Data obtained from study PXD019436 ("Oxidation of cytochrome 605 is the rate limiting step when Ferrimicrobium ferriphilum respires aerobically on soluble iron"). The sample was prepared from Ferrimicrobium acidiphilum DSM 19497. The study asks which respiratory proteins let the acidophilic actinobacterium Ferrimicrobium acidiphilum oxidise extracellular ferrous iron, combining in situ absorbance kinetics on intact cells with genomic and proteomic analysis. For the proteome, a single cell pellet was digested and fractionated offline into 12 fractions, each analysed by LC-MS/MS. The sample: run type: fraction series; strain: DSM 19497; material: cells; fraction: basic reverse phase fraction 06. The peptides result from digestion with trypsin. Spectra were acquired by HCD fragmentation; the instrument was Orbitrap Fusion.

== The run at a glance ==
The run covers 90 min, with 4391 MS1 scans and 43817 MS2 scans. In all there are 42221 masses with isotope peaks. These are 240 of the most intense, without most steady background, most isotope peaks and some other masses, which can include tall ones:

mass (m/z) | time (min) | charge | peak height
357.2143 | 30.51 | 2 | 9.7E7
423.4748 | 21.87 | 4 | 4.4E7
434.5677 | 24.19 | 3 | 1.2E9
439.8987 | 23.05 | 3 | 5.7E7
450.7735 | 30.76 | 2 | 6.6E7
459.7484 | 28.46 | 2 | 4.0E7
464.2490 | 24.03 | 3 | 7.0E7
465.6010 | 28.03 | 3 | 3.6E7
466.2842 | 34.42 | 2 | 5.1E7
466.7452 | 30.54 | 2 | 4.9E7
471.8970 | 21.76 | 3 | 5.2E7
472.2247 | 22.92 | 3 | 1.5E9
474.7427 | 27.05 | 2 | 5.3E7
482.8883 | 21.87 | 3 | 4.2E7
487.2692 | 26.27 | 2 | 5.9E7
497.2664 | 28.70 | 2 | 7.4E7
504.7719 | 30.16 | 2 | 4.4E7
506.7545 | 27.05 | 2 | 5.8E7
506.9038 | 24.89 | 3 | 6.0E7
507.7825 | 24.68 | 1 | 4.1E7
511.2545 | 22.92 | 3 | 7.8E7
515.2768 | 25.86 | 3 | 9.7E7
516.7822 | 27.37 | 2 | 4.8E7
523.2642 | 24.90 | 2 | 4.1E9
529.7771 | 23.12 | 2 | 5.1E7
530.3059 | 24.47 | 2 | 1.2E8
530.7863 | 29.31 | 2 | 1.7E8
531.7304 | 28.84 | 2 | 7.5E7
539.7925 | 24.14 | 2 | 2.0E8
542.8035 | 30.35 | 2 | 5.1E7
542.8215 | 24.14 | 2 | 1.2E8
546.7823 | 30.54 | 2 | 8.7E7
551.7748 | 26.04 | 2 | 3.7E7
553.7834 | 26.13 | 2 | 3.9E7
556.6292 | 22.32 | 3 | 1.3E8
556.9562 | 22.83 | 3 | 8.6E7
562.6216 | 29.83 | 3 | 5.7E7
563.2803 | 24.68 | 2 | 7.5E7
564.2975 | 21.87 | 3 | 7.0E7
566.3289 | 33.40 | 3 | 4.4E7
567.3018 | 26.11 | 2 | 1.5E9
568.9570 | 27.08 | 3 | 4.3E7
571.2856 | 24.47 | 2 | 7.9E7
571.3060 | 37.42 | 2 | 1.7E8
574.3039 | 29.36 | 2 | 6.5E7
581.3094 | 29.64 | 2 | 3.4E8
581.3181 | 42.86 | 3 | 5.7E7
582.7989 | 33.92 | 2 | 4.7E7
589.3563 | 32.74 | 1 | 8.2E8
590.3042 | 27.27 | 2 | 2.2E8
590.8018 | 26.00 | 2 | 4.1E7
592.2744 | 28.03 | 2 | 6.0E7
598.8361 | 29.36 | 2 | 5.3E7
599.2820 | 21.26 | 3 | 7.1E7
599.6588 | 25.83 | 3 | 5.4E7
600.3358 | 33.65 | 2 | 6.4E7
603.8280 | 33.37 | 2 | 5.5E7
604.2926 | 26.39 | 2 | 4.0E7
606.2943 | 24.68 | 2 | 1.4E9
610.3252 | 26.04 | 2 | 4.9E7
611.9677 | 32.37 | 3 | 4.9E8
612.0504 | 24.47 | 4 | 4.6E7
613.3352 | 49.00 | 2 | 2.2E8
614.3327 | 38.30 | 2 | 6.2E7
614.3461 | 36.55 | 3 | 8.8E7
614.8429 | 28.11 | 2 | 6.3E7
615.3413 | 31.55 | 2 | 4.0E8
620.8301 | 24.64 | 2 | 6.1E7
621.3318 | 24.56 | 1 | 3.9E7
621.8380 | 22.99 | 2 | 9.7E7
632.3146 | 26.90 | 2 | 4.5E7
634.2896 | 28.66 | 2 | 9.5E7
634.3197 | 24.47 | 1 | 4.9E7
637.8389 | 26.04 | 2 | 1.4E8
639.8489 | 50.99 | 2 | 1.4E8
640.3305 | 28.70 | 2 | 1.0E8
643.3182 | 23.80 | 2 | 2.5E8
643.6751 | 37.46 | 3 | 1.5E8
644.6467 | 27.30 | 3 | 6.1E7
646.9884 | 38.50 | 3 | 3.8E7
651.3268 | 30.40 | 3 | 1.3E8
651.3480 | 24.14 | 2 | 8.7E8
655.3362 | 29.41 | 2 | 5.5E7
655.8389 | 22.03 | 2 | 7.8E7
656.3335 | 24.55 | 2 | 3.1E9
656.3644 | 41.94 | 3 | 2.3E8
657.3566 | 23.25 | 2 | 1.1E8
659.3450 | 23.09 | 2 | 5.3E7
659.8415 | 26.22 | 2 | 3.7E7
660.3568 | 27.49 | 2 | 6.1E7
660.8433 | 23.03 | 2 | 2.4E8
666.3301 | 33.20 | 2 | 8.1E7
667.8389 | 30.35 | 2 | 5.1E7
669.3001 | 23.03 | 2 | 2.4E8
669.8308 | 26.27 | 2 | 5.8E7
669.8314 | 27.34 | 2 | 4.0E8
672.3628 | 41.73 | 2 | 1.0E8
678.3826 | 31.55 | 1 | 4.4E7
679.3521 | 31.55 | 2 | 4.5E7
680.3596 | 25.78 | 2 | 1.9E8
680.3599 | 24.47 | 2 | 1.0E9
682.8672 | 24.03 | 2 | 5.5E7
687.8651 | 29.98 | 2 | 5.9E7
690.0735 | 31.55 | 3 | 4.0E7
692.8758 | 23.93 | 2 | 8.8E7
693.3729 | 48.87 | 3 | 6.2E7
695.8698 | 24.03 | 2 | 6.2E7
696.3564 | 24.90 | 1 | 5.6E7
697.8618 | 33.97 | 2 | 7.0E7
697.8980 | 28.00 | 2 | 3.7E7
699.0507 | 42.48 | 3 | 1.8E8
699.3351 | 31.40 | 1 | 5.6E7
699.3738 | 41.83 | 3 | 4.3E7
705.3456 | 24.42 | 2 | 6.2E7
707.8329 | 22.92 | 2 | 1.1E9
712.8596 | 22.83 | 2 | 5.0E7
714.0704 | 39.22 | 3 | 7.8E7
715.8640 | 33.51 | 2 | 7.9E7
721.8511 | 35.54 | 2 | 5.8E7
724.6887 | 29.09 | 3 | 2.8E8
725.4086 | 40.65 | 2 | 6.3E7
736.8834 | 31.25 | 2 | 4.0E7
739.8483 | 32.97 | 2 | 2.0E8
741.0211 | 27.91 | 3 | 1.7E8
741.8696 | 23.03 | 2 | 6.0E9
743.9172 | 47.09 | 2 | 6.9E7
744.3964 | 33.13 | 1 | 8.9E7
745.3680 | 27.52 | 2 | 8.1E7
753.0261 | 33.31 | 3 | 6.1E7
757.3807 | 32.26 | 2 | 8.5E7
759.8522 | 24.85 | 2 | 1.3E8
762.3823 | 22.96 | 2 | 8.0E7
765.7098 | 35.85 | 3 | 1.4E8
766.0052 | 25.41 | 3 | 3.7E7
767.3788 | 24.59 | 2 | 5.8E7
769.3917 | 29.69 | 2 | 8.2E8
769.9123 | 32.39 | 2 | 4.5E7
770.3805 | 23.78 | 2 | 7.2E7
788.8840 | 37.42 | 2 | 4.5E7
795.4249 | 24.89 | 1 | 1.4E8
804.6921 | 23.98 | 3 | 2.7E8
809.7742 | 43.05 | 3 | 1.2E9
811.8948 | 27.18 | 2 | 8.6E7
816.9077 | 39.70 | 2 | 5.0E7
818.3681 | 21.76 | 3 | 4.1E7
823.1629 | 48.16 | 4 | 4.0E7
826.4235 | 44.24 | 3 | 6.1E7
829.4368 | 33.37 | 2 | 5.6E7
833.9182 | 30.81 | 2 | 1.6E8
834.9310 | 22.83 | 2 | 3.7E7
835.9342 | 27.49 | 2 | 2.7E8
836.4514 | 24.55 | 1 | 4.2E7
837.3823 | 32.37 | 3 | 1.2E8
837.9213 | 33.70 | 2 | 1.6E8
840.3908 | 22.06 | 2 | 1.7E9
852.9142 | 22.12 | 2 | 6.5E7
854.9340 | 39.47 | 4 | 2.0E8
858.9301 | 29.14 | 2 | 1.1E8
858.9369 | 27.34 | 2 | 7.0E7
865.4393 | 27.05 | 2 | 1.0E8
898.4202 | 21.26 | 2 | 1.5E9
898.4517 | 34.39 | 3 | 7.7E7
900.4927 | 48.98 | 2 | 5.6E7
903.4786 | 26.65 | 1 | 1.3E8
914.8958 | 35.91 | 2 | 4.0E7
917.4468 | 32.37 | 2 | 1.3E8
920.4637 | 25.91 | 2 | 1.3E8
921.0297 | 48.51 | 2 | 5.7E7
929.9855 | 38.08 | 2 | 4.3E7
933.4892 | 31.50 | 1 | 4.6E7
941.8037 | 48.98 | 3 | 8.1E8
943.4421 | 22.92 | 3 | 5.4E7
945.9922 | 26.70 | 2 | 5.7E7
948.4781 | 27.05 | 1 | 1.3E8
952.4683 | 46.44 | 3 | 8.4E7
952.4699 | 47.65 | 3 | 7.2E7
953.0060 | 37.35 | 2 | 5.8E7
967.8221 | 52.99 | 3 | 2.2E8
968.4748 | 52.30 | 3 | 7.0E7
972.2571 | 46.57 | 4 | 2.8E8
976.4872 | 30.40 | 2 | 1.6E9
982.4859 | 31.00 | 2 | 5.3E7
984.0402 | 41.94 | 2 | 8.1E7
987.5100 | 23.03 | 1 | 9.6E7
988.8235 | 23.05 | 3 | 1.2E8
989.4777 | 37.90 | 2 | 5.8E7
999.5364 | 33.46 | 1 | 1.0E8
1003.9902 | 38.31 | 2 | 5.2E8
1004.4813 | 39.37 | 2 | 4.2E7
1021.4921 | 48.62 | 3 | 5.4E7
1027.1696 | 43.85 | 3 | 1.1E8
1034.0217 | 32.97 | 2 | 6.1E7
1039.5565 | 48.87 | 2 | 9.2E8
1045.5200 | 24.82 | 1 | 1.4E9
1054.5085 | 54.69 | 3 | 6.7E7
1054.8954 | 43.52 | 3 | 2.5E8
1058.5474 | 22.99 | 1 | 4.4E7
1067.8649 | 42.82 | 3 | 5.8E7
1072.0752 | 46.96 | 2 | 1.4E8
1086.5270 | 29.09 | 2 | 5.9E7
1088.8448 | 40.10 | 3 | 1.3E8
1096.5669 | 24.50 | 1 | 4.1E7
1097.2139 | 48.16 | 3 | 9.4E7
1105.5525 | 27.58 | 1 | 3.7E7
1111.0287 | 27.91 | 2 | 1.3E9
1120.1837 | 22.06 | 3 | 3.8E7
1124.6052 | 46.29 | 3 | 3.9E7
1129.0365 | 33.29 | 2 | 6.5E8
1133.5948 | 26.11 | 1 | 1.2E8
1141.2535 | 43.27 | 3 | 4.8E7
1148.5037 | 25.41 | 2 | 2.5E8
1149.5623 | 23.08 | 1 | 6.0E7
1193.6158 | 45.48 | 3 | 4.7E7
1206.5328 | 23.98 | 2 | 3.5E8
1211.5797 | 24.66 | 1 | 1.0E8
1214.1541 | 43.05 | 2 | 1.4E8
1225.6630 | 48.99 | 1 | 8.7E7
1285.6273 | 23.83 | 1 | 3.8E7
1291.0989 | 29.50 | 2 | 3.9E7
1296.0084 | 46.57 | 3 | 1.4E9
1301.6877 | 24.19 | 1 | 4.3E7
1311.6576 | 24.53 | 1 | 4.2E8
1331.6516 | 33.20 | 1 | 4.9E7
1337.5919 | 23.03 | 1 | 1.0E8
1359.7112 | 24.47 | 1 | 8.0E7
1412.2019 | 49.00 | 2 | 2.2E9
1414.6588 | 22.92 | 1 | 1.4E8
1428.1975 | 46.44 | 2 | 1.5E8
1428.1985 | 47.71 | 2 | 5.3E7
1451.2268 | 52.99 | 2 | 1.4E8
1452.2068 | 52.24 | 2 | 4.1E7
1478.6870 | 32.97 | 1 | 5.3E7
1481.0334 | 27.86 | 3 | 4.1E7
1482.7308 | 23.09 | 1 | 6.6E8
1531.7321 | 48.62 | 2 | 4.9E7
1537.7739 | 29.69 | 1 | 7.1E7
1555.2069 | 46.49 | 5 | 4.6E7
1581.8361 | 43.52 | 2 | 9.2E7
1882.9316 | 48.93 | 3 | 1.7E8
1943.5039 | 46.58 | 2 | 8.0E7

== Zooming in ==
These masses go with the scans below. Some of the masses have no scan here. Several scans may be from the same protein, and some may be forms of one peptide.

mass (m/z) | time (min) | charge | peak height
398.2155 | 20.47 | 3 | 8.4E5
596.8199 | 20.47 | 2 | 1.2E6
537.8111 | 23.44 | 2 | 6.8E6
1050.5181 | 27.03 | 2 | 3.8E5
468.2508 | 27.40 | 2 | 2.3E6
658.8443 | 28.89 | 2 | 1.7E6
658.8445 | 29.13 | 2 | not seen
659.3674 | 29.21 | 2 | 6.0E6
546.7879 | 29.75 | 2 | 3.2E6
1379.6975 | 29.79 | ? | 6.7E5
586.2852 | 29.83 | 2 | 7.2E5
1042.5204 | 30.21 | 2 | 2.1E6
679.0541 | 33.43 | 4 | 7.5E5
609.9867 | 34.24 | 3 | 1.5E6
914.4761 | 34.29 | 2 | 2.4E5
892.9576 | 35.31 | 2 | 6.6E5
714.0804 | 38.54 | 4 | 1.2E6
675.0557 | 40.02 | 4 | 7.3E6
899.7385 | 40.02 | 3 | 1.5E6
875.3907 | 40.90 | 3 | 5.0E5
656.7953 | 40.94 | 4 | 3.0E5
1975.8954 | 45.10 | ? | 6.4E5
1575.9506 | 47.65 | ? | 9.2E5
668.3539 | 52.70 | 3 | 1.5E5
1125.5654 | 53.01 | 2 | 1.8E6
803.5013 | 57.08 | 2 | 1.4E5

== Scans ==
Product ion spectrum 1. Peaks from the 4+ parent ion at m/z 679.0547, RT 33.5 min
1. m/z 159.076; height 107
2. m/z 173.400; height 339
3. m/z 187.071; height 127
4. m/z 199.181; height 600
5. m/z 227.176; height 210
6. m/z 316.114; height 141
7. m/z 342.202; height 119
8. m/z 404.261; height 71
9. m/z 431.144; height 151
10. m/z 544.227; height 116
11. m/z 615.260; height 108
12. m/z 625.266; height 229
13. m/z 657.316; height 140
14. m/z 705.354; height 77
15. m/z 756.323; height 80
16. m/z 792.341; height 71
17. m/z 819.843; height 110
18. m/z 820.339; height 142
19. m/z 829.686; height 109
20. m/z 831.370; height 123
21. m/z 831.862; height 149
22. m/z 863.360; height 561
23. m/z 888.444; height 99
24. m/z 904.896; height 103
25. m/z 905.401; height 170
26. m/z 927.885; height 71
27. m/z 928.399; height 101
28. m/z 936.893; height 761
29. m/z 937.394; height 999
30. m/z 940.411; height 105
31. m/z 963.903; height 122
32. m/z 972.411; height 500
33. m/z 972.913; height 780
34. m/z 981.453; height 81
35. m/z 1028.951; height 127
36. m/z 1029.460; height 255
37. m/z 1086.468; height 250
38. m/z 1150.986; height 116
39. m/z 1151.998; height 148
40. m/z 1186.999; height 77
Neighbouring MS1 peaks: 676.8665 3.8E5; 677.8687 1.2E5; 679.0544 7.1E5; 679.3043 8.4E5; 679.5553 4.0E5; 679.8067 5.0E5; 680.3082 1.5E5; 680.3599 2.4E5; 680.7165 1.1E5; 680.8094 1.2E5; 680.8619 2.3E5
Peak annotations:
| m/z | ion |
|---|---|
| 404.26 | y3 |
| 705.35 | y6 |
| 819.84 | y13++ |
| 863.36 | y14++ |
| 936.89 | y15++ |
| 972.41 | y16++ |
| 1028.95 | y17++ |
| 1086.47 | y18++ |
| 1150.99 | y19++ |
| 829.69 | y21+++ |
| 227.18 | b2 |
| 342.20 | b3 |
| 657.32 | b6 |
| 940.41 | b16++ |
| 904.90 | y15-CH4SO++ |
| 927.89 | y15-H2O++ |
| 963.90 | y16-NH3++ |
| 199.18 | a2 |
| 159.08 | int DA-CO |
| 187.07 | int DA |
| 316.11 | int DAE |
| 431.14 | int DAED |
| 820.34 | y13++ isotope |
| 905.40 | y15-CH4SO++ isotope |
| 937.39 | y15++ isotope |
| 972.91 | y16++ isotope |
| 1029.46 | y17++ isotope |
Call: LLDAEDLAFSEM[Oxidation]EHDFEEGDRTK
Conf.: confident, 99%
Source protein: Uncharacterized protein (FEAC_18820, A0A0D8FSZ4)

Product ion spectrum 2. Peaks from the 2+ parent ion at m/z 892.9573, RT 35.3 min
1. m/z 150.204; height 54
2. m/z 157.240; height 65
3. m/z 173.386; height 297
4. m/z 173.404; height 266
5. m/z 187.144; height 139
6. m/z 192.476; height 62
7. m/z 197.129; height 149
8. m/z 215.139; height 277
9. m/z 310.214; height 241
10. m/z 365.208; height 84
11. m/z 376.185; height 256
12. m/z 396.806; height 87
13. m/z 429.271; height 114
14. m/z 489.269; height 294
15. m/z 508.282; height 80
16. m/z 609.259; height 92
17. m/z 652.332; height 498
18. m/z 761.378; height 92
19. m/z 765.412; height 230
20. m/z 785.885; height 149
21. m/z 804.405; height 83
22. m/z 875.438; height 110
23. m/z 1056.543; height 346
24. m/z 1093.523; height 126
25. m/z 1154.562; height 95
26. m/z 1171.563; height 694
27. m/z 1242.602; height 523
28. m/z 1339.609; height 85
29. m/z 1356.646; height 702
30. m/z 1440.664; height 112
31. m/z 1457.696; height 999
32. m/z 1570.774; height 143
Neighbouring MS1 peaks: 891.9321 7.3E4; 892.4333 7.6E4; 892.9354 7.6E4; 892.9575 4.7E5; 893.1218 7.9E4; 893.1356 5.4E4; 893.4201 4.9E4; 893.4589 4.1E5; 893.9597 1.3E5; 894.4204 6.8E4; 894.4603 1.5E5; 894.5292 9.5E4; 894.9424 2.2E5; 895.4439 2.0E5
Peak annotations:
| m/z | ion |
|---|---|
| 376.19 | y3 |
| 489.27 | y4 |
| 652.33 | y5 |
| 765.41 | y6 |
| 1056.54 | y8 |
| 1171.56 | y9 |
| 1242.60 | y10 |
| 1356.65 | y11 |
| 1457.70 | y12 |
| 1570.77 | y13 |
| 785.89 | y13++ |
| 215.14 | b2 |
| 429.27 | b4 |
| 1339.61 | y11-NH3 |
| 1440.66 | y12-NH3 |
| 197.13 | b2-H2O |
| 310.21 | b3-H2O |
| 187.14 | a2 |
Call: LTITNADYQIYLNDK
Conf.: confident, 99%
Source protein: D-alanyl-D-alanine carboxypeptidase (FEAC_08450, A0A0D8FWD0)

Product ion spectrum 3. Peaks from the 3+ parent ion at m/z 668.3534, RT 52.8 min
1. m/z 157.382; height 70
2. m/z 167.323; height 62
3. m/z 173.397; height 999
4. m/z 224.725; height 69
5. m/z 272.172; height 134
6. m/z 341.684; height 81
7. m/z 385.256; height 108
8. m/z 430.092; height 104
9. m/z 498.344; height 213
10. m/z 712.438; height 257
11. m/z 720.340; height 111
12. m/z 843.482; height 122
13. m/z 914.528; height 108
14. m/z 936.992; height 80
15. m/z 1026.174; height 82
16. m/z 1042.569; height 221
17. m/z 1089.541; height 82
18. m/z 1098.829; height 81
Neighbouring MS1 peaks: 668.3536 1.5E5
Peak annotations:
| m/z | ion |
|---|---|
| 272.17 | y2 |
| 385.26 | y3 |
| 498.34 | y4 |
| 712.44 | y6 |
| 843.48 | y7 |
| 1042.57 | y10 |
| 720.34 | b7 |
| 1089.54 | b11 |
Call: EGALAFMQLGAAMDVLIPR
Conf.: probable, 90%
Source protein: Gamma-glutamyl phosphate reductase (proA, A0A0D8FY30)

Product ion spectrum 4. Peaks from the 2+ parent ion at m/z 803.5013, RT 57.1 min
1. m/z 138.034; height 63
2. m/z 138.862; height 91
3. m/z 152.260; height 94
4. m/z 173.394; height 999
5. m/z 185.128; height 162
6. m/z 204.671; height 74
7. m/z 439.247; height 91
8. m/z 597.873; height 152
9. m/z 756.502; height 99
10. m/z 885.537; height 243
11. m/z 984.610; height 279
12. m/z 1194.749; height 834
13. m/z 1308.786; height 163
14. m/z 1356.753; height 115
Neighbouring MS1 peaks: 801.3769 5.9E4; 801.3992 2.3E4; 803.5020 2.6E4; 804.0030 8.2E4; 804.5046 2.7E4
Peak annotations:
| m/z | ion |
|---|---|
| 756.50 | y6 |
| 885.54 | y7 |
| 984.61 | y8 |
| 1194.75 | y10 |
| 597.87 | y10++ |
| 1308.79 | y11 |
| 185.13 | b2 |
Call: ALLNPLVELIIELR
Conf.: probable, 90%
Source protein: Cysteine--tRNA ligase (cysS1, A0A0D8FWK9)

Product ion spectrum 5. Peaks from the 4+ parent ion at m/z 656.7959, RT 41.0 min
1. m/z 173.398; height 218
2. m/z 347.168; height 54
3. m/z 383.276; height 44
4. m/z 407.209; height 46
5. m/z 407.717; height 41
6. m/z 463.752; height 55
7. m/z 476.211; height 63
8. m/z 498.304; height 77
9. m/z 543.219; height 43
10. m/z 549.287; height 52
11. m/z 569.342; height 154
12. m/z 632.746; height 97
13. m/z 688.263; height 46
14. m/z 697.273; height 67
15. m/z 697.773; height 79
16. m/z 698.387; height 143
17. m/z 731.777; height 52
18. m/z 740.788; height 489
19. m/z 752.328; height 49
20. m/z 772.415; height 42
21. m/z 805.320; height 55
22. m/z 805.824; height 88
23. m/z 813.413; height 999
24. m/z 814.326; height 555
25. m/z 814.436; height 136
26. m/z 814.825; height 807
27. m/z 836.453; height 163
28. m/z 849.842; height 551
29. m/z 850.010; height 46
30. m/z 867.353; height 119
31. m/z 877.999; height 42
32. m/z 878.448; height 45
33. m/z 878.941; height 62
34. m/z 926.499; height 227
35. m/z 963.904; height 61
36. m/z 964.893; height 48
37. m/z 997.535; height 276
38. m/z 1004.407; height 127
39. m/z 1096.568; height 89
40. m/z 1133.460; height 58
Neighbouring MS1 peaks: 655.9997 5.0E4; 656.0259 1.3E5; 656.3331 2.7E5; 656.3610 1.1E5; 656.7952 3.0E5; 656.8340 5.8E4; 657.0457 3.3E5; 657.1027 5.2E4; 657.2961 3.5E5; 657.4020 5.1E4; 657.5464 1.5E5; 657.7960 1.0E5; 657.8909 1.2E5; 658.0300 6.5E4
Peak annotations:
| m/z | ion |
|---|---|
| 347.17 | y3 |
| 476.21 | y4 |
| 752.33 | y6 |
| 867.35 | y7 |
| 1004.41 | y8 |
| 1133.46 | y9 |
| 632.75 | y10++ |
| 697.27 | y11++ |
| 740.79 | y12++ |
| 814.33 | y13++ |
| 543.22 | y13+++ |
| 849.84 | y14++ |
| 963.90 | y16++ |
| 383.28 | b3 |
| 498.30 | b4 |
| 569.34 | b5 |
| 698.39 | b6 |
| 813.41 | b7 |
| 407.21 | b7++ |
| 926.50 | b8 |
| 463.75 | b8++ |
| 997.54 | b9 |
| 688.26 | y11-H2O++ |
| 731.78 | y12-H2O++ |
| 805.32 | y13-H2O++ |
| 697.77 | y11++ isotope |
| 805.82 | y13-H2O++ isotope |
| 814.83 | y13++ isotope |
Call: RLLDAEDLAFSEMEHDFEEGDR
Conf.: confident, 99%
Source protein: Uncharacterized protein (FEAC_18820, A0A0D8FSZ4)

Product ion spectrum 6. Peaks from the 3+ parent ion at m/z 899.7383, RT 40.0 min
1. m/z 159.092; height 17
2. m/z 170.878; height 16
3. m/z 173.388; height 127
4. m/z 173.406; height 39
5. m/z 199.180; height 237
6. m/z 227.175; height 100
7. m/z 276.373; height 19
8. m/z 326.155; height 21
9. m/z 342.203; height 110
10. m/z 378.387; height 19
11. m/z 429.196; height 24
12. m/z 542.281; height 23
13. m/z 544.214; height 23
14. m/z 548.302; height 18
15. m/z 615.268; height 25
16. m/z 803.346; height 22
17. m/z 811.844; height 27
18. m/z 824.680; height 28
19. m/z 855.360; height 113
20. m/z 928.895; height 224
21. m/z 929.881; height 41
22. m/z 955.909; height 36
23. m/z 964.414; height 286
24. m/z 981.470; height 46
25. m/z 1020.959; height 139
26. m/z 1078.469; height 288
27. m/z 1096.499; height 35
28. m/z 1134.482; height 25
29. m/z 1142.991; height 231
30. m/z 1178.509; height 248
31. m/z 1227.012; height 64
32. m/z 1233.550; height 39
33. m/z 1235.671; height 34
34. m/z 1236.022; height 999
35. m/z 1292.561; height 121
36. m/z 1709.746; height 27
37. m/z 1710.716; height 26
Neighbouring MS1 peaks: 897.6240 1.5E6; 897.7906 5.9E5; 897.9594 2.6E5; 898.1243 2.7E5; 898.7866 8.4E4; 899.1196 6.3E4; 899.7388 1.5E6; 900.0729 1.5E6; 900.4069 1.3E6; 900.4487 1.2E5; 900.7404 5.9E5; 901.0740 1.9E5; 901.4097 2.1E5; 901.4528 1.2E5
Against scan 1, the neutral mass is about 16.00 Da lighter. Recurring here: that scan's b2 and b3. Moved by the same mass, divided by the ion's charge: that scan's y13++ to 811.84, y14++ to 855.36, y15++ to 928.90, y16++ to 964.41, y17++ to 1020.96.
Peak annotations:
| m/z | ion |
|---|---|
| 981.47 | y8 |
| 1096.50 | y9 |
| 1233.55 | y10 |
| 811.84 | y13++ |
| 855.36 | y14++ |
| 928.90 | y15++ |
| 964.41 | y16++ |
| 1020.96 | y17++ |
| 1078.47 | y18++ |
| 1142.99 | y19++ |
| 1178.51 | y20++ |
| 1236.02 | y21++ |
| 1292.56 | y22++ |
| 227.18 | b2 |
| 342.20 | b3 |
| 542.28 | b5 |
| 955.91 | y16-NH3++ |
| 1134.48 | y19-NH3++ |
| 1227.01 | y21-H2O++ |
| 199.18 | a2 |
| 429.20 | int LDAE |
Call: LLDAEDLAFSEMEHDFEEGDRTK
Conf.: confident, 99%
Source protein: Uncharacterized protein (FEAC_18820, A0A0D8FSZ4)

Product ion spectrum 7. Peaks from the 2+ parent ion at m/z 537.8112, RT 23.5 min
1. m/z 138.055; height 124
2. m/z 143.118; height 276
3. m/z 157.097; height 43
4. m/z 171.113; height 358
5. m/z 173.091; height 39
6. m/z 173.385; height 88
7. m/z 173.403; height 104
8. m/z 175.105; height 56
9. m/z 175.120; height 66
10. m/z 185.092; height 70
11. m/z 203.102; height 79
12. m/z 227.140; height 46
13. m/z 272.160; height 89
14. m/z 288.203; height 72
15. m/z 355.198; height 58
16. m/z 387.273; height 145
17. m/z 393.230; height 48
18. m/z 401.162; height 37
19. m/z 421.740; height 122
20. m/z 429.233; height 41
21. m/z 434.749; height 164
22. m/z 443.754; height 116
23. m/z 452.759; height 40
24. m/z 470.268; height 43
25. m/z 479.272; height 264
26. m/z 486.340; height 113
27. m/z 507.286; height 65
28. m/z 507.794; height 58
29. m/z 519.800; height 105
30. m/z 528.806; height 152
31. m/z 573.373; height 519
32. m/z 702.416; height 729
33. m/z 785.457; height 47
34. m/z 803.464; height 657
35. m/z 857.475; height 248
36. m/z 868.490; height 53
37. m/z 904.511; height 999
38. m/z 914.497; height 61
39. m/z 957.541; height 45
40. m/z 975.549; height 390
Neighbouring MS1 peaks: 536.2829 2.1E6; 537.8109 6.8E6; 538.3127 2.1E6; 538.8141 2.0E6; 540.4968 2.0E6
Peak annotations:
| m/z | ion |
|---|---|
| 175.12 | y1 |
| 288.20 | y2 |
| 387.27 | y3 |
| 486.34 | y4 |
| 573.37 | y5 |
| 702.42 | y6 |
| 803.46 | y7 |
| 904.51 | y8 |
| 452.76 | y8++ |
| 975.55 | y9 |
| 171.11 | b2 |
| 272.16 | b3 |
| 785.46 | y7-H2O |
| 393.23 | y7-H2O++ |
| 443.75 | y8-H2O++ |
| 957.54 | y9-H2O |
| 479.27 | y9-H2O++ |
| 355.20 | b4-H2O |
| 143.12 | a2 |
| 528.81 | p-H2O++ |
| 173.09 | int AT |
| 185.09 | int TT-H2O |
| 203.10 | int TT |
Call: VATTESVVIR
Conf.: confident, 99%
Source protein: Bacterial membrane protein YfhO (FEAC_09650, A0A0D8FVE5)

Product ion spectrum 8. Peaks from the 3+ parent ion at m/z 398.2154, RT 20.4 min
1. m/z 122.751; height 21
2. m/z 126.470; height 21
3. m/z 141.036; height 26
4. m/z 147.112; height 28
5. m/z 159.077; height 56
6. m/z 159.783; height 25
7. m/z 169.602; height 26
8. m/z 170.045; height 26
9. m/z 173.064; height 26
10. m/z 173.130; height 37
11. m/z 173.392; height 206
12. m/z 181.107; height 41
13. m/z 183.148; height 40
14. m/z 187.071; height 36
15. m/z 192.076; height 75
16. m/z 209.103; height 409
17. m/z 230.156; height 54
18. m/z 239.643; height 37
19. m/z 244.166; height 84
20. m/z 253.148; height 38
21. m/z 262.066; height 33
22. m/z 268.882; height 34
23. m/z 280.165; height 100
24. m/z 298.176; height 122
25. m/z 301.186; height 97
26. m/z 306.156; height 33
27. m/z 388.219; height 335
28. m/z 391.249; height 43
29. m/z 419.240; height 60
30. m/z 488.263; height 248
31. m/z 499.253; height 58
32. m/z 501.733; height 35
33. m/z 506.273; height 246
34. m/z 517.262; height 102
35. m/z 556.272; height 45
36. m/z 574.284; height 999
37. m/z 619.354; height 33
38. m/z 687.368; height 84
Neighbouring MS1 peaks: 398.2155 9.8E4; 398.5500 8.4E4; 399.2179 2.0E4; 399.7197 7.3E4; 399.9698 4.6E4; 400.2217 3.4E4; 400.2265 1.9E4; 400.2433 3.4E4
Peak annotations:
| m/z | ion |
|---|---|
| 147.11 | y1 |
| 244.17 | y2 |
| 301.19 | y3 |
| 388.22 | y4 |
| 517.26 | y5 |
| 574.28 | y6 |
| 687.37 | y7 |
| 209.10 | b2 |
| 306.16 | b3 |
| 419.24 | b4 |
| 506.27 | b5 |
| 619.35 | b6 |
| 499.25 | y5-H2O |
| 556.27 | y6-H2O |
| 488.26 | b5-H2O |
| 181.11 | a2 |
| 159.08 | int GE-CO |
| 187.07 | int GE |
| 280.17 | int PIS-H2O |
| 298.18 | int PIS |
Call: AHPISLGESGPK
Conf.: confident, 99%
Source protein: D-alanyl-D-alanine carboxypeptidase (FEAC_08450, A0A0D8FWD0)

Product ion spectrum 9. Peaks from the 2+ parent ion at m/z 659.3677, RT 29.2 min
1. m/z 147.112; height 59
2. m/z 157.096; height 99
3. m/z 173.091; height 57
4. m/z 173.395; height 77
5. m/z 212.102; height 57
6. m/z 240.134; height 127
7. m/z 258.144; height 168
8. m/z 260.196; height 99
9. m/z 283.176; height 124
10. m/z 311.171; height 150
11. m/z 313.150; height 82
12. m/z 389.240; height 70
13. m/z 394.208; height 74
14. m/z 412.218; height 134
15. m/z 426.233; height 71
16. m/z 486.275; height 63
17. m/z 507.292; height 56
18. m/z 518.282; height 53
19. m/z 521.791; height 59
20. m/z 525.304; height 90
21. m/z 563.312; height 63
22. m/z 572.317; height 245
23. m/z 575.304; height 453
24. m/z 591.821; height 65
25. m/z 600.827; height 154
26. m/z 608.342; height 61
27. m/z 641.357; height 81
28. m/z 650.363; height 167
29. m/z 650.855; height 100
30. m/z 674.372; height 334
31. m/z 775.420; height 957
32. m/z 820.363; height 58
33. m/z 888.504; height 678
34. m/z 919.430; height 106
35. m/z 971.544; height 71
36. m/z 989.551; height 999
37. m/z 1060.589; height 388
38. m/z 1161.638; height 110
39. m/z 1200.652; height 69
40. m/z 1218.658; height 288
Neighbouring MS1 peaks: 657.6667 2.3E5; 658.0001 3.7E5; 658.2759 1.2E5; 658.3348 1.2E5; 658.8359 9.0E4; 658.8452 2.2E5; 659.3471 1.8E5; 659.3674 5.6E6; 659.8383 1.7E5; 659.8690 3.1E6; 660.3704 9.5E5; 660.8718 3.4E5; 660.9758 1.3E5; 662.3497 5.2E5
Peak annotations:
| m/z | ion |
|---|---|
| 147.11 | y1 |
| 260.20 | y2 |
| 389.24 | y3 |
| 518.28 | y4 |
| 575.30 | y5 |
| 674.37 | y6 |
| 775.42 | y7 |
| 888.50 | y8 |
| 989.55 | y9 |
| 1060.59 | y10 |
| 1161.64 | y11 |
| 1218.66 | y12 |
| 157.10 | b2 |
| 258.14 | b3 |
| 971.54 | y9-H2O |
| 486.28 | y9-H2O++ |
| 521.79 | y10-H2O++ |
| 572.32 | y11-H2O++ |
| 1200.65 | y12-H2O |
| 600.83 | y12-H2O++ |
| 240.13 | b3-H2O |
| 311.17 | b4-H2O |
| 412.22 | b5-H2O |
| 525.30 | b6-H2O |
| 650.36 | p-H2O++ |
| 650.86 | p-NH3++ |
| 173.09 | int TA |
Call: VGTATLTVGEQ[Deamidated]LK
Conf.: confident, 99%
Source protein: D-alanyl-D-alanine carboxypeptidase (FEAC_08450, A0A0D8FWD0)

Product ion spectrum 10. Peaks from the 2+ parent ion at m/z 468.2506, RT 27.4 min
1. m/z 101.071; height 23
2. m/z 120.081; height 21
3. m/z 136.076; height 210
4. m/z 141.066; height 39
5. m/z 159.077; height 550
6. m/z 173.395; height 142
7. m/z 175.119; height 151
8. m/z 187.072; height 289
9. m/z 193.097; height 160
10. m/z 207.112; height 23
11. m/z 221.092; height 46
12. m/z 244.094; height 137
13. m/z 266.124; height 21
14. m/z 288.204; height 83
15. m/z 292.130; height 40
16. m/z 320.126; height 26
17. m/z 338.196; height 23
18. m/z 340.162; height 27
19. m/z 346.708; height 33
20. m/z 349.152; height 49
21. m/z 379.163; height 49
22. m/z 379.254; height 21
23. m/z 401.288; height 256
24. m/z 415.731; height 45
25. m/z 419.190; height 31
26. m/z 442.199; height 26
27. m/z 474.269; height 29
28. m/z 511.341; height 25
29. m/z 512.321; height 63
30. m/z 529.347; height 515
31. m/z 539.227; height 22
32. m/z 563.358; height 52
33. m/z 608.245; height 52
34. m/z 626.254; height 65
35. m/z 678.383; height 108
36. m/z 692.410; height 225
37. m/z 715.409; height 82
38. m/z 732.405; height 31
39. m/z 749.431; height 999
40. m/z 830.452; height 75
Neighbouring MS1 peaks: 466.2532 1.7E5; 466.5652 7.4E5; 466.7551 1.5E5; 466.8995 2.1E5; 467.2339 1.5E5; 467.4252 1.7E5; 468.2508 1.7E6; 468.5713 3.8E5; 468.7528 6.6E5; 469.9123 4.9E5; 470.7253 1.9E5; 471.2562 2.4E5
Peak annotations:
| m/z | ion |
|---|---|
| 175.12 | y1 |
| 288.20 | y2 |
| 401.29 | y3 |
| 529.35 | y4 |
| 692.41 | y5 |
| 346.71 | y5++ |
| 749.43 | y6 |
| 187.07 | b2 |
| 244.09 | b3 |
| 512.32 | y4-NH3 |
| 338.20 | y5-NH3++ |
| 732.41 | y6-NH3 |
| 159.08 | a2 |
| 193.10 | int GY-CO |
| 221.09 | int GY |
| 292.13 | int YQ |
| 349.15 | int GYQ |
| 101.07 | imm(Q) |
| 136.08 | imm(Y) |
Call: DAGYQLIR
Conf.: confident, 99%
Source protein: Acetyltransferase Pat (FEAC_21050, A0A0D8FS62)

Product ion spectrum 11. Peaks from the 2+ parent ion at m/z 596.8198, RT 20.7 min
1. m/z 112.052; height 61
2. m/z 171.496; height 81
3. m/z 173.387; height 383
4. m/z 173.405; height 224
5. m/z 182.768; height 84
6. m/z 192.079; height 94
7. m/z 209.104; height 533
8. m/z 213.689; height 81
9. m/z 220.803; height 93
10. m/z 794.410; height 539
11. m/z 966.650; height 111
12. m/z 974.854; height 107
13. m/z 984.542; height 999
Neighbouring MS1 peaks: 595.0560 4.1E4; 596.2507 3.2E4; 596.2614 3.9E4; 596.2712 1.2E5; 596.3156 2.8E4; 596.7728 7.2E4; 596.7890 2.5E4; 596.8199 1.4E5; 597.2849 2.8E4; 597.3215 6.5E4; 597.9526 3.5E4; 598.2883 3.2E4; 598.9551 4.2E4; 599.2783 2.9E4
Peak annotations:
| m/z | ion |
|---|---|
| 984.54 | y10 |
| 209.10 | b2 |
Call: AHPISLGESGPK
Conf.: possible, 60%
Source protein: D-alanyl-D-alanine carboxypeptidase (FEAC_08450, A0A0D8FWD0), if the peptide is right

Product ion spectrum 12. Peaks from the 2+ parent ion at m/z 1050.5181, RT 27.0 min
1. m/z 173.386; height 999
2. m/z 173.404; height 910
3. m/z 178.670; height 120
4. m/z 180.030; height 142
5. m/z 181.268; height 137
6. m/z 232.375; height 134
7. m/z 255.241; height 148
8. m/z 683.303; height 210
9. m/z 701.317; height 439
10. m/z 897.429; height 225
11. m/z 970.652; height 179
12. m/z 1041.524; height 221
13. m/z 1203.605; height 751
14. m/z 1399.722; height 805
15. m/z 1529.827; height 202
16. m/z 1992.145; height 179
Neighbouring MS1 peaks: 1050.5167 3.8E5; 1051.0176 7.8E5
Peak annotations:
| m/z | ion |
|---|---|
| 1203.61 | y11 |
| 1399.72 | y13 |
| 701.32 | b8 |
| 897.43 | b10 |
| 683.30 | b8-H2O |
| 1041.52 | p-H2O++ |
Call: SPSAGTAEPVPNQVGLETM[Oxidation]AK
Conf.: possible, 60%
Source protein: Gamma-glutamyl phosphate reductase (proA, A0A0D8FY30), if the peptide is right

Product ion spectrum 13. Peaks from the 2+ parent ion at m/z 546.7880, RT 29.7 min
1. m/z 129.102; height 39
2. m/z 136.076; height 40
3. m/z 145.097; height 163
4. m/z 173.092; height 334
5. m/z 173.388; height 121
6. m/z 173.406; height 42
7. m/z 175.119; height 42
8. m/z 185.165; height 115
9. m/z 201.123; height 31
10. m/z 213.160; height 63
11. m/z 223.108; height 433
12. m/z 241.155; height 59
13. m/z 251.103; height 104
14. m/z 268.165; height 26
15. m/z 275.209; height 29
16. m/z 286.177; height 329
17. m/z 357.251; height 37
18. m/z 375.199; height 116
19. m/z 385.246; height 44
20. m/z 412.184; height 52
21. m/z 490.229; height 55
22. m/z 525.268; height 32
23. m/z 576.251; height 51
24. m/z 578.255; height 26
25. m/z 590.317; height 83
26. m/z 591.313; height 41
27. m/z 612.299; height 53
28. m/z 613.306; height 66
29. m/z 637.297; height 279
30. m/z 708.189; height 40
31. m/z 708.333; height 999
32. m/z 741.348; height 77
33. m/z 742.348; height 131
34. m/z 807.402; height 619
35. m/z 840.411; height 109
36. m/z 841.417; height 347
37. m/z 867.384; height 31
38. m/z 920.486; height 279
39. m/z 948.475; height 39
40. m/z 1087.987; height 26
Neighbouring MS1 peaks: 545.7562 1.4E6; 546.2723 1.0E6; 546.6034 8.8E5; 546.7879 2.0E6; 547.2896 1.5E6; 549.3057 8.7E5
Peak annotations:
| m/z | ion |
|---|---|
| 175.12 | y1 |
| 375.20 | y3 |
| 490.23 | y4 |
| 637.30 | y5 |
| 708.33 | y6 |
| 807.40 | y7 |
| 920.49 | y8 |
| 173.09 | b2 |
| 286.18 | b3 |
| 385.25 | b4 |
| 268.17 | b3-H2O |
| 145.10 | a2 |
| 357.25 | a4 |
| 185.17 | int LV-CO |
| 213.16 | int LV |
Call: TALVAFDAER
Conf.: confident, 99%
Source protein: Cysteine--tRNA ligase (cysS1, A0A0D8FWK9)

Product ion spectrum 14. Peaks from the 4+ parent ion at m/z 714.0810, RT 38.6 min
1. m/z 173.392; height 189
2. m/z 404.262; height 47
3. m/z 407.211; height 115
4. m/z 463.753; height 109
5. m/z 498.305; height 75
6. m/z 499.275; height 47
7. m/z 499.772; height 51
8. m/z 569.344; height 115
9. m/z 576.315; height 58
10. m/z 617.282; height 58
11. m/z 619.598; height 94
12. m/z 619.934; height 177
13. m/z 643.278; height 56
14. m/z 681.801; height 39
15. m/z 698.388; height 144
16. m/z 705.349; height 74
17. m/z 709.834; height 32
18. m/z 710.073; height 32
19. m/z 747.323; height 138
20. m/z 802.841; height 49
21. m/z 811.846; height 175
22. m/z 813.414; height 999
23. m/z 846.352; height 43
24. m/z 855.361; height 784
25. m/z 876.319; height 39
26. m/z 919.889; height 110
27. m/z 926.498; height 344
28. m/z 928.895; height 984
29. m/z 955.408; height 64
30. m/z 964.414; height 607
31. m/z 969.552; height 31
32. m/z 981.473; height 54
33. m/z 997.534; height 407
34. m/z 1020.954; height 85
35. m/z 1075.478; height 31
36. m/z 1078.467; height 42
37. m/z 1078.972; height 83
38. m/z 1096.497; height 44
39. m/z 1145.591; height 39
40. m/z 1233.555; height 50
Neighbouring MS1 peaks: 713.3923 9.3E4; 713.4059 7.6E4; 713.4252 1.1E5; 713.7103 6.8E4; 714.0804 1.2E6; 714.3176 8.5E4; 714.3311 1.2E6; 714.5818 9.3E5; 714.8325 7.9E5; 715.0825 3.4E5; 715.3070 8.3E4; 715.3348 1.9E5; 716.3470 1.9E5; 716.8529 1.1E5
Relative to scan 6, the neutral mass is about 156.10 Da heavier. Recurring here: that scan's y9, y10, y13++, y14++, y15++, y16++, y17++ and y18++. Moved by the same mass: that scan's b3 to 498.31 (b4 here), b5 to 698.39 (b6 here).
Peak annotations:
| m/z | ion |
|---|---|
| 404.26 | y3 |
| 576.32 | y5 |
| 705.35 | y6 |
| 981.47 | y8 |
| 1096.50 | y9 |
| 1233.56 | y10 |
| 617.28 | y10++ |
| 681.80 | y11++ |
| 747.32 | y12++ |
| 811.85 | y13++ |
| 855.36 | y14++ |
| 928.90 | y15++ |
| 619.60 | y15+++ |
| 964.41 | y16++ |
| 643.28 | y16+++ |
| 1020.95 | y17++ |
| 1078.47 | y18++ |
| 498.31 | b4 |
| 569.34 | b5 |
| 698.39 | b6 |
| 813.41 | b7 |
| 407.21 | b7++ |
| 926.50 | b8 |
| 463.75 | b8++ |
| 997.53 | b9 |
| 499.28 | b9++ |
| 802.84 | y13-H2O++ |
| 846.35 | y14-H2O++ |
| 919.89 | y15-H2O++ |
| 955.41 | y16-H2O++ |
| 709.83 | p-NH3++++ |
| 499.77 | b9++ isotope |
| 619.93 | y15+++ isotope |
| 1078.97 | y18++ isotope |
Call: RLLDAEDLAFSEMEHDFEEGDRTK
Conf.: confident, 99%
Source protein: Uncharacterized protein (FEAC_18820, A0A0D8FSZ4)

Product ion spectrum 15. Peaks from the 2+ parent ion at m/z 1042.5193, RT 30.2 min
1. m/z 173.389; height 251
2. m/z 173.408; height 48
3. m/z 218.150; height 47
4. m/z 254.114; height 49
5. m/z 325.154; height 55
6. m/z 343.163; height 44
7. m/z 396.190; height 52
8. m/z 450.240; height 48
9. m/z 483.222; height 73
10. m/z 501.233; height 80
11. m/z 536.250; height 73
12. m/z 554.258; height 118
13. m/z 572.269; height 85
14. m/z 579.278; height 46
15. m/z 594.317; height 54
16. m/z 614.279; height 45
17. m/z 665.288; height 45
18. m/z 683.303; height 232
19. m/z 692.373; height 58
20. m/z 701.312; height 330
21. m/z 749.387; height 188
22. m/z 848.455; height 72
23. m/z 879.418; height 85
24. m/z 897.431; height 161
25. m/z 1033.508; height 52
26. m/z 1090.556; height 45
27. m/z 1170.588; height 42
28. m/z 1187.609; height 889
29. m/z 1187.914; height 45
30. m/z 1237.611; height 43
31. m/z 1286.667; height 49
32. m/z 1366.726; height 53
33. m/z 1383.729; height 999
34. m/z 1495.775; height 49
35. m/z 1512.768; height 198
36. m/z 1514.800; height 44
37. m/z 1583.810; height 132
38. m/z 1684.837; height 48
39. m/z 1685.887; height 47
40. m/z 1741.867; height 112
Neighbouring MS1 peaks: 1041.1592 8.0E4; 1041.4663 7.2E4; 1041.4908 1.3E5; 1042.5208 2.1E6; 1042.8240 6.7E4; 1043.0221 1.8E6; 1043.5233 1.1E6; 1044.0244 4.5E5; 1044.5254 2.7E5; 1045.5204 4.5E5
Peak annotations:
| m/z | ion |
|---|---|
| 218.15 | y2 |
| 450.24 | y4 |
| 579.28 | y5 |
| 692.37 | y6 |
| 749.39 | y7 |
| 848.46 | y8 |
| 1090.56 | y10 |
| 1187.61 | y11 |
| 594.32 | y11++ |
| 1286.67 | y12 |
| 1383.73 | y13 |
| 1512.77 | y14 |
| 1583.81 | y15 |
| 1684.84 | y16 |
| 1741.87 | y17 |
| 343.16 | b4 |
| 501.23 | b6 |
| 572.27 | b7 |
| 701.31 | b8 |
| 897.43 | b10 |
| 1170.59 | y11-NH3 |
| 1366.73 | y13-NH3 |
| 1495.78 | y14-NH3 |
| 254.11 | b3-H2O |
| 325.15 | b4-H2O |
| 483.22 | b6-H2O |
| 554.26 | b7-H2O |
| 683.30 | b8-H2O |
| 879.42 | b10-H2O |
| 1033.51 | p-H2O++ |
Call: SPSAGTAEPVPNQVGLETMAK
Conf.: confident, 99%
Source protein: Gamma-glutamyl phosphate reductase (proA, A0A0D8FY30)

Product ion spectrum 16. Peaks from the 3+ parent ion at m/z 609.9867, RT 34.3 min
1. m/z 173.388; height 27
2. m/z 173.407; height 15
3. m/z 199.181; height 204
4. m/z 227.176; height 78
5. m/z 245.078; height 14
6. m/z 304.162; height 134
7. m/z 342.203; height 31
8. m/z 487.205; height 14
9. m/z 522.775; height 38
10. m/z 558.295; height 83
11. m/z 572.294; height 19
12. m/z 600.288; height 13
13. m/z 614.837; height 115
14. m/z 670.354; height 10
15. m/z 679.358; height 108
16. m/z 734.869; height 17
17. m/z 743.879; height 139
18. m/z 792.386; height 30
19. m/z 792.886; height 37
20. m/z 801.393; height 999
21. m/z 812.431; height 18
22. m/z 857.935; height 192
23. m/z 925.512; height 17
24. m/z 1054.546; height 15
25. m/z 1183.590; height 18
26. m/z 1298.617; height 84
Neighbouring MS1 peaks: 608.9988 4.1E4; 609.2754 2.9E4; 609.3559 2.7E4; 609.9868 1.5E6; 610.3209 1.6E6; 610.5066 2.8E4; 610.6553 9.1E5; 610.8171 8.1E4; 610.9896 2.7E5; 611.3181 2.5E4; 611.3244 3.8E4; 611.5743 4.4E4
Peak annotations:
| m/z | ion |
|---|---|
| 304.16 | y2 |
| 522.78 | y9++ |
| 558.30 | y10++ |
| 614.84 | y11++ |
| 679.36 | y12++ |
| 743.88 | y13++ |
| 801.39 | y14++ |
| 857.94 | y15++ |
| 227.18 | b2 |
| 342.20 | b3 |
| 600.29 | b5 |
| 670.35 | y12-H2O++ |
| 734.87 | y13-H2O++ |
| 792.39 | y14-H2O++ |
| 792.89 | y14-NH3++ |
| 199.18 | a2 |
| 572.29 | a5 |
| 245.08 | int DE |
| 487.21 | int LDEE |
Call: LLDEELAAVELRGDER
Conf.: confident, 99%
Source protein: Gamma-glutamyl phosphate reductase (proA, A0A0D8FY30)

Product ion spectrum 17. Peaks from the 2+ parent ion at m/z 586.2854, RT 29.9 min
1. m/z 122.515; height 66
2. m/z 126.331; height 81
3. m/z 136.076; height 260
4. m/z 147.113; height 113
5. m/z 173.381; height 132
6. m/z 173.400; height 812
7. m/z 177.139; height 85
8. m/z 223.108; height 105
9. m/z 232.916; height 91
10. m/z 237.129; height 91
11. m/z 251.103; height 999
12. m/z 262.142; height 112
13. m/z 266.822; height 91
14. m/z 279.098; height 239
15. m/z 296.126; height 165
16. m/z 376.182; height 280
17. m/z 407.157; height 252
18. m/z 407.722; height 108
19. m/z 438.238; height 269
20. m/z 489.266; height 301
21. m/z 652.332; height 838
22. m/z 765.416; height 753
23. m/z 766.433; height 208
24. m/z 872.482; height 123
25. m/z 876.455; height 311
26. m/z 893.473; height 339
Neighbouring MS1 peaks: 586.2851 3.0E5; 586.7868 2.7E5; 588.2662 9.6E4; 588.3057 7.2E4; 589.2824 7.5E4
Relative to scan 2, the neutral mass is about 613.34 Da lighter. Recurring here: scan 2's y3, y4, y5 and y6.
Peak annotations:
| m/z | ion |
|---|---|
| 147.11 | y1 |
| 262.14 | y2 |
| 376.18 | y3 |
| 489.27 | y4 |
| 652.33 | y5 |
| 765.42 | y6 |
| 893.47 | y7 |
| 279.10 | b2 |
| 407.16 | b3 |
| 876.46 | y7-NH3 |
| 438.24 | y7-H2O++ |
| 251.10 | a2 |
| 136.08 | imm(Y) |
Call: DYQIYLNDK
Conf.: confident, 99%
Source protein: D-alanyl-D-alanine carboxypeptidase (FEAC_08450, A0A0D8FWD0)

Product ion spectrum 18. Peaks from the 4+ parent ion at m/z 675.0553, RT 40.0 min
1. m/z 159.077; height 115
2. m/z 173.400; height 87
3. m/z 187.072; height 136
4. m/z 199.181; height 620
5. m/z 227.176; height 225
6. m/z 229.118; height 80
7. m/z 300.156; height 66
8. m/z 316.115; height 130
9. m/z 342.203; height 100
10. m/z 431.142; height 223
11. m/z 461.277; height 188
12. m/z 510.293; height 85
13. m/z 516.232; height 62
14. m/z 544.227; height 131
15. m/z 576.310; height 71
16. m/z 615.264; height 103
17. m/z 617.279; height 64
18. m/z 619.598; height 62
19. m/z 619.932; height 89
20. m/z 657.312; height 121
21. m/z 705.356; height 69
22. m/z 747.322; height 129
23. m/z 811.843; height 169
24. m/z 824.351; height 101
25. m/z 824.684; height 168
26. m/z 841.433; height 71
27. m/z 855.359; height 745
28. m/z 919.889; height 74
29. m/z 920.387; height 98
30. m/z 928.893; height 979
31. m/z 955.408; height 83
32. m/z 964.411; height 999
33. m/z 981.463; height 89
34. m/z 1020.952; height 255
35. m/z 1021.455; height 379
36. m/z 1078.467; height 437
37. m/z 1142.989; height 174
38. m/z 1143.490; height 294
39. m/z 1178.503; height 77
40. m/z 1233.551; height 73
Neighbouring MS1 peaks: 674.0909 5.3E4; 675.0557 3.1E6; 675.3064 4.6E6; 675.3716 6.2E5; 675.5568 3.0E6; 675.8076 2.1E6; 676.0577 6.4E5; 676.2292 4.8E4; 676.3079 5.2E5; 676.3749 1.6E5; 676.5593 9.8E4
The same neutral mass as scan 6, in a different charge state and at about the same time. Shared peaks include that scan's y13++, y14++, y15++, y16++, y17++, y18++, y19++ and y20++.
Peak annotations:
| m/z | ion |
|---|---|
| 576.31 | y5 |
| 705.36 | y6 |
| 981.46 | y8 |
| 1233.55 | y10 |
| 617.28 | y10++ |
| 747.32 | y12++ |
| 811.84 | y13++ |
| 855.36 | y14++ |
| 928.89 | y15++ |
| 619.60 | y15+++ |
| 964.41 | y16++ |
| 1020.95 | y17++ |
| 1078.47 | y18++ |
| 1142.99 | y19++ |
| 1178.50 | y20++ |
| 824.35 | y21+++ |
| 227.18 | b2 |
| 342.20 | b3 |
| 657.31 | b6 |
| 841.43 | b8 |
| 919.89 | y15-H2O++ |
| 920.39 | y15-NH3++ |
| 955.41 | y16-H2O++ |
| 199.18 | a2 |
| 159.08 | int DA-CO |
| 187.07 | int DA |
| 229.12 | int LD |
| 300.16 | int LDA |
| 316.12 | int DAE |
| 431.14 | int DAED |
| 619.93 | y15+++ isotope |
| 824.68 | y21+++ isotope |
| 1021.46 | y17++ isotope |
| 1143.49 | y19++ isotope |
Call: LLDAEDLAFSEMEHDFEEGDRTK
Conf.: confident, 99%
Source protein: Uncharacterized protein (FEAC_18820, A0A0D8FSZ4)

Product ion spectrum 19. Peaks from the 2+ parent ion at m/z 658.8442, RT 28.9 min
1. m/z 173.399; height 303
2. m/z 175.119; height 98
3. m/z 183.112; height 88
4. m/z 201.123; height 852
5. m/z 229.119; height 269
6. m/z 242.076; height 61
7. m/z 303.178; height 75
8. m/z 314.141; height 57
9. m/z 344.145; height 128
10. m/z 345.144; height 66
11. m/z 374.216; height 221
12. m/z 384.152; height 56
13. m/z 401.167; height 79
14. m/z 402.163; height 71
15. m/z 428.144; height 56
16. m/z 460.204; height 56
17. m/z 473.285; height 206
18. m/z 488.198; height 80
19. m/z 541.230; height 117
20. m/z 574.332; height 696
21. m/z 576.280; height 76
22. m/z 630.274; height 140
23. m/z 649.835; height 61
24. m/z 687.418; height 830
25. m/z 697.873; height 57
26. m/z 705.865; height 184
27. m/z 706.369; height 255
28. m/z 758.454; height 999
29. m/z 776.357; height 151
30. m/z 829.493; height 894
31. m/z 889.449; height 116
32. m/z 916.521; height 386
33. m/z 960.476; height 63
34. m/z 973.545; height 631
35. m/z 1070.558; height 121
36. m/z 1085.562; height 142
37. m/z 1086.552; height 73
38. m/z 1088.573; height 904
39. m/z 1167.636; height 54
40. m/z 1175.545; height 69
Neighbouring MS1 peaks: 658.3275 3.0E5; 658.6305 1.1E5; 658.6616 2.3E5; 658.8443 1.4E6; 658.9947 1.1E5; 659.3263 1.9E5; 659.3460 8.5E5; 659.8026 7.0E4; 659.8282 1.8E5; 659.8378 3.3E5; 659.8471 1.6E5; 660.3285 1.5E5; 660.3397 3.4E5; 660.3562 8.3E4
Peak annotations:
| m/z | ion |
|---|---|
| 175.12 | y1 |
| 303.18 | y2 |
| 374.22 | y3 |
| 473.29 | y4 |
| 574.33 | y5 |
| 687.42 | y6 |
| 758.45 | y7 |
| 829.49 | y8 |
| 916.52 | y9 |
| 973.55 | y10 |
| 1088.57 | y11 |
| 229.12 | b2 |
| 344.15 | b3 |
| 401.17 | b4 |
| 488.20 | b5 |
| 630.27 | b7 |
| 1070.56 | y11-H2O |
| 541.23 | b6-H2O |
| 201.12 | a2 |
| 460.20 | a5 |
| 649.84 | p-H2O++ |
Call: DLDGSAALTVAQR
Conf.: confident, 99%
Source protein: Gamma-glutamyl phosphate reductase (proA, A0A0D8FY30)

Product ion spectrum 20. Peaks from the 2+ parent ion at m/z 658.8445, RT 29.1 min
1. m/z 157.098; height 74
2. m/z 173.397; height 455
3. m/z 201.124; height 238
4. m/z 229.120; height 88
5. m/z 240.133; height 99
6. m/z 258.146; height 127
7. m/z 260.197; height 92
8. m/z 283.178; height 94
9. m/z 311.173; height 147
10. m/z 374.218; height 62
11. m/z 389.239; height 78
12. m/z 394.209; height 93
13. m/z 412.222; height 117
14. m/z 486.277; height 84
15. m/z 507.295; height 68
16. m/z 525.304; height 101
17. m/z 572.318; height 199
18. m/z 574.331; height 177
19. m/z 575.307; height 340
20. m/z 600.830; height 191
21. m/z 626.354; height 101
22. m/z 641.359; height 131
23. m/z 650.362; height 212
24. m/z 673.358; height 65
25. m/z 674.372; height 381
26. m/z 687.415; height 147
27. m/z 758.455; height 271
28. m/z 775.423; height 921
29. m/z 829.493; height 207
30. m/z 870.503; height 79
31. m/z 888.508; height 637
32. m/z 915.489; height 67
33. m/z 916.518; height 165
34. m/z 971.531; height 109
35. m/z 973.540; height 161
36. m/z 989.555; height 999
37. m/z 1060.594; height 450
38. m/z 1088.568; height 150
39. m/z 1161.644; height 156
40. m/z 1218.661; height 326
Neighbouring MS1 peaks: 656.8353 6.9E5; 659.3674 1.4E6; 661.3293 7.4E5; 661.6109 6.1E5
Same precursor as scan 19 and at about the same time. Shared peaks include scan 19's y3, y5, y6, y7, y8, y9, y10 and y11.
Peak annotations:
| m/z | ion |
|---|---|
| 374.22 | y3 |
| 574.33 | y5 |
| 687.42 | y6 |
| 758.46 | y7 |
| 829.49 | y8 |
| 916.52 | y9 |
| 973.54 | y10 |
| 1088.57 | y11 |
| 229.12 | b2 |
| 201.12 | a2 |
Call: DLDGSAALTVAQR
Conf.: confident, 99%
Source protein: Gamma-glutamyl phosphate reductase (proA, A0A0D8FY30)

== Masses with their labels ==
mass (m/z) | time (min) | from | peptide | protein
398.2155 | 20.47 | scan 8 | AHPISLGESGPK | D-alanyl-D-alanine carboxypeptidase (A0A0D8FWD0)
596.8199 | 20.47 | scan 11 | AHPISLGESGPK (uncertain) | D-alanyl-D-alanine carboxypeptidase (A0A0D8FWD0), if the peptide is right
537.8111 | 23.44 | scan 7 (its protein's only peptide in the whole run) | VATTESVVIR | Bacterial membrane protein YfhO (A0A0D8FVE5) (rests on one peptide)
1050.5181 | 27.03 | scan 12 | SPSAGTAEPVPNQVGLETM[Oxidation]AK (uncertain) | proA, if the peptide is right
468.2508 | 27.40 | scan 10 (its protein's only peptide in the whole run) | DAGYQLIR | Acetyltransferase Pat (A0A0D8FS62) (rests on one peptide)
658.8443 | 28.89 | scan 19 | DLDGSAALTVAQR | proA
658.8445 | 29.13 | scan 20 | DLDGSAALTVAQR | proA
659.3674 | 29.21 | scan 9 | VGTATLTVGEQ[Deamidated]LK | D-alanyl-D-alanine carboxypeptidase (A0A0D8FWD0)
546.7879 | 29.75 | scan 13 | TALVAFDAER | cysS1
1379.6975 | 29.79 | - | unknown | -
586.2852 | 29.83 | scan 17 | DYQIYLNDK | D-alanyl-D-alanine carboxypeptidase (A0A0D8FWD0)
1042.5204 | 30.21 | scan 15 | SPSAGTAEPVPNQVGLETMAK | proA
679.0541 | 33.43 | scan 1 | LLDAEDLAFSEM[Oxidation]EHDFEEGDRTK | Uncharacterized protein (A0A0D8FSZ4)
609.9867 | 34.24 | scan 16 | LLDEELAAVELRGDER | proA
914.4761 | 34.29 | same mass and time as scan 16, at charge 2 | LLDEELAAVELRGDER | proA
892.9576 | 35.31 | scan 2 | LTITNADYQIYLNDK | D-alanyl-D-alanine carboxypeptidase (A0A0D8FWD0)
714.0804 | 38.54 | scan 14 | RLLDAEDLAFSEMEHDFEEGDRTK | Uncharacterized protein (A0A0D8FSZ4)
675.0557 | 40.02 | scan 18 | LLDAEDLAFSEMEHDFEEGDRTK | Uncharacterized protein (A0A0D8FSZ4)
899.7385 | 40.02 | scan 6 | LLDAEDLAFSEMEHDFEEGDRTK | Uncharacterized protein (A0A0D8FSZ4)
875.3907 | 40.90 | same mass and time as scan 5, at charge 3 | RLLDAEDLAFSEMEHDFEEGDR | Uncharacterized protein (A0A0D8FSZ4)
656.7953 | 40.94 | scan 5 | RLLDAEDLAFSEMEHDFEEGDR | Uncharacterized protein (A0A0D8FSZ4)
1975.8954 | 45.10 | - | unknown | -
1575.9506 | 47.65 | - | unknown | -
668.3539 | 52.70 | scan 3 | EGALAFMQLGAAMDVLIPR | proA
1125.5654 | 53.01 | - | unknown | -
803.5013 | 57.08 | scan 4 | ALLNPLVELIIELR | cysS1

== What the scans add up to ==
- Scans 1, 5, 6, 14 and 18: 3 peptides of Uncharacterized protein (FEAC_18820, A0A0D8FSZ4). These scans cover residues 16-39 of its 73 residues.
- Scans 2, 8, 9 and 17: 4 peptides of D-alanyl-D-alanine carboxypeptidase (FEAC_08450, A0A0D8FWD0). These scans cover residues 118-144 and 387-399 of its 421 residues. Scan 11 may belong here too.
- Scans 3, 15, 16, 19 and 20: 4 peptides of Gamma-glutamyl phosphate reductase (proA, A0A0D8FY30). These scans cover residues 22-42, 84-96, 215-233 and 305-320 of its 444 residues. Scan 12 may belong here too.
- Scans 4 and 13: 2 peptides of Cysteine--tRNA ligase (cysS1, A0A0D8FWK9). These scans cover residues 283-292 and 329-342 of its 383 residues.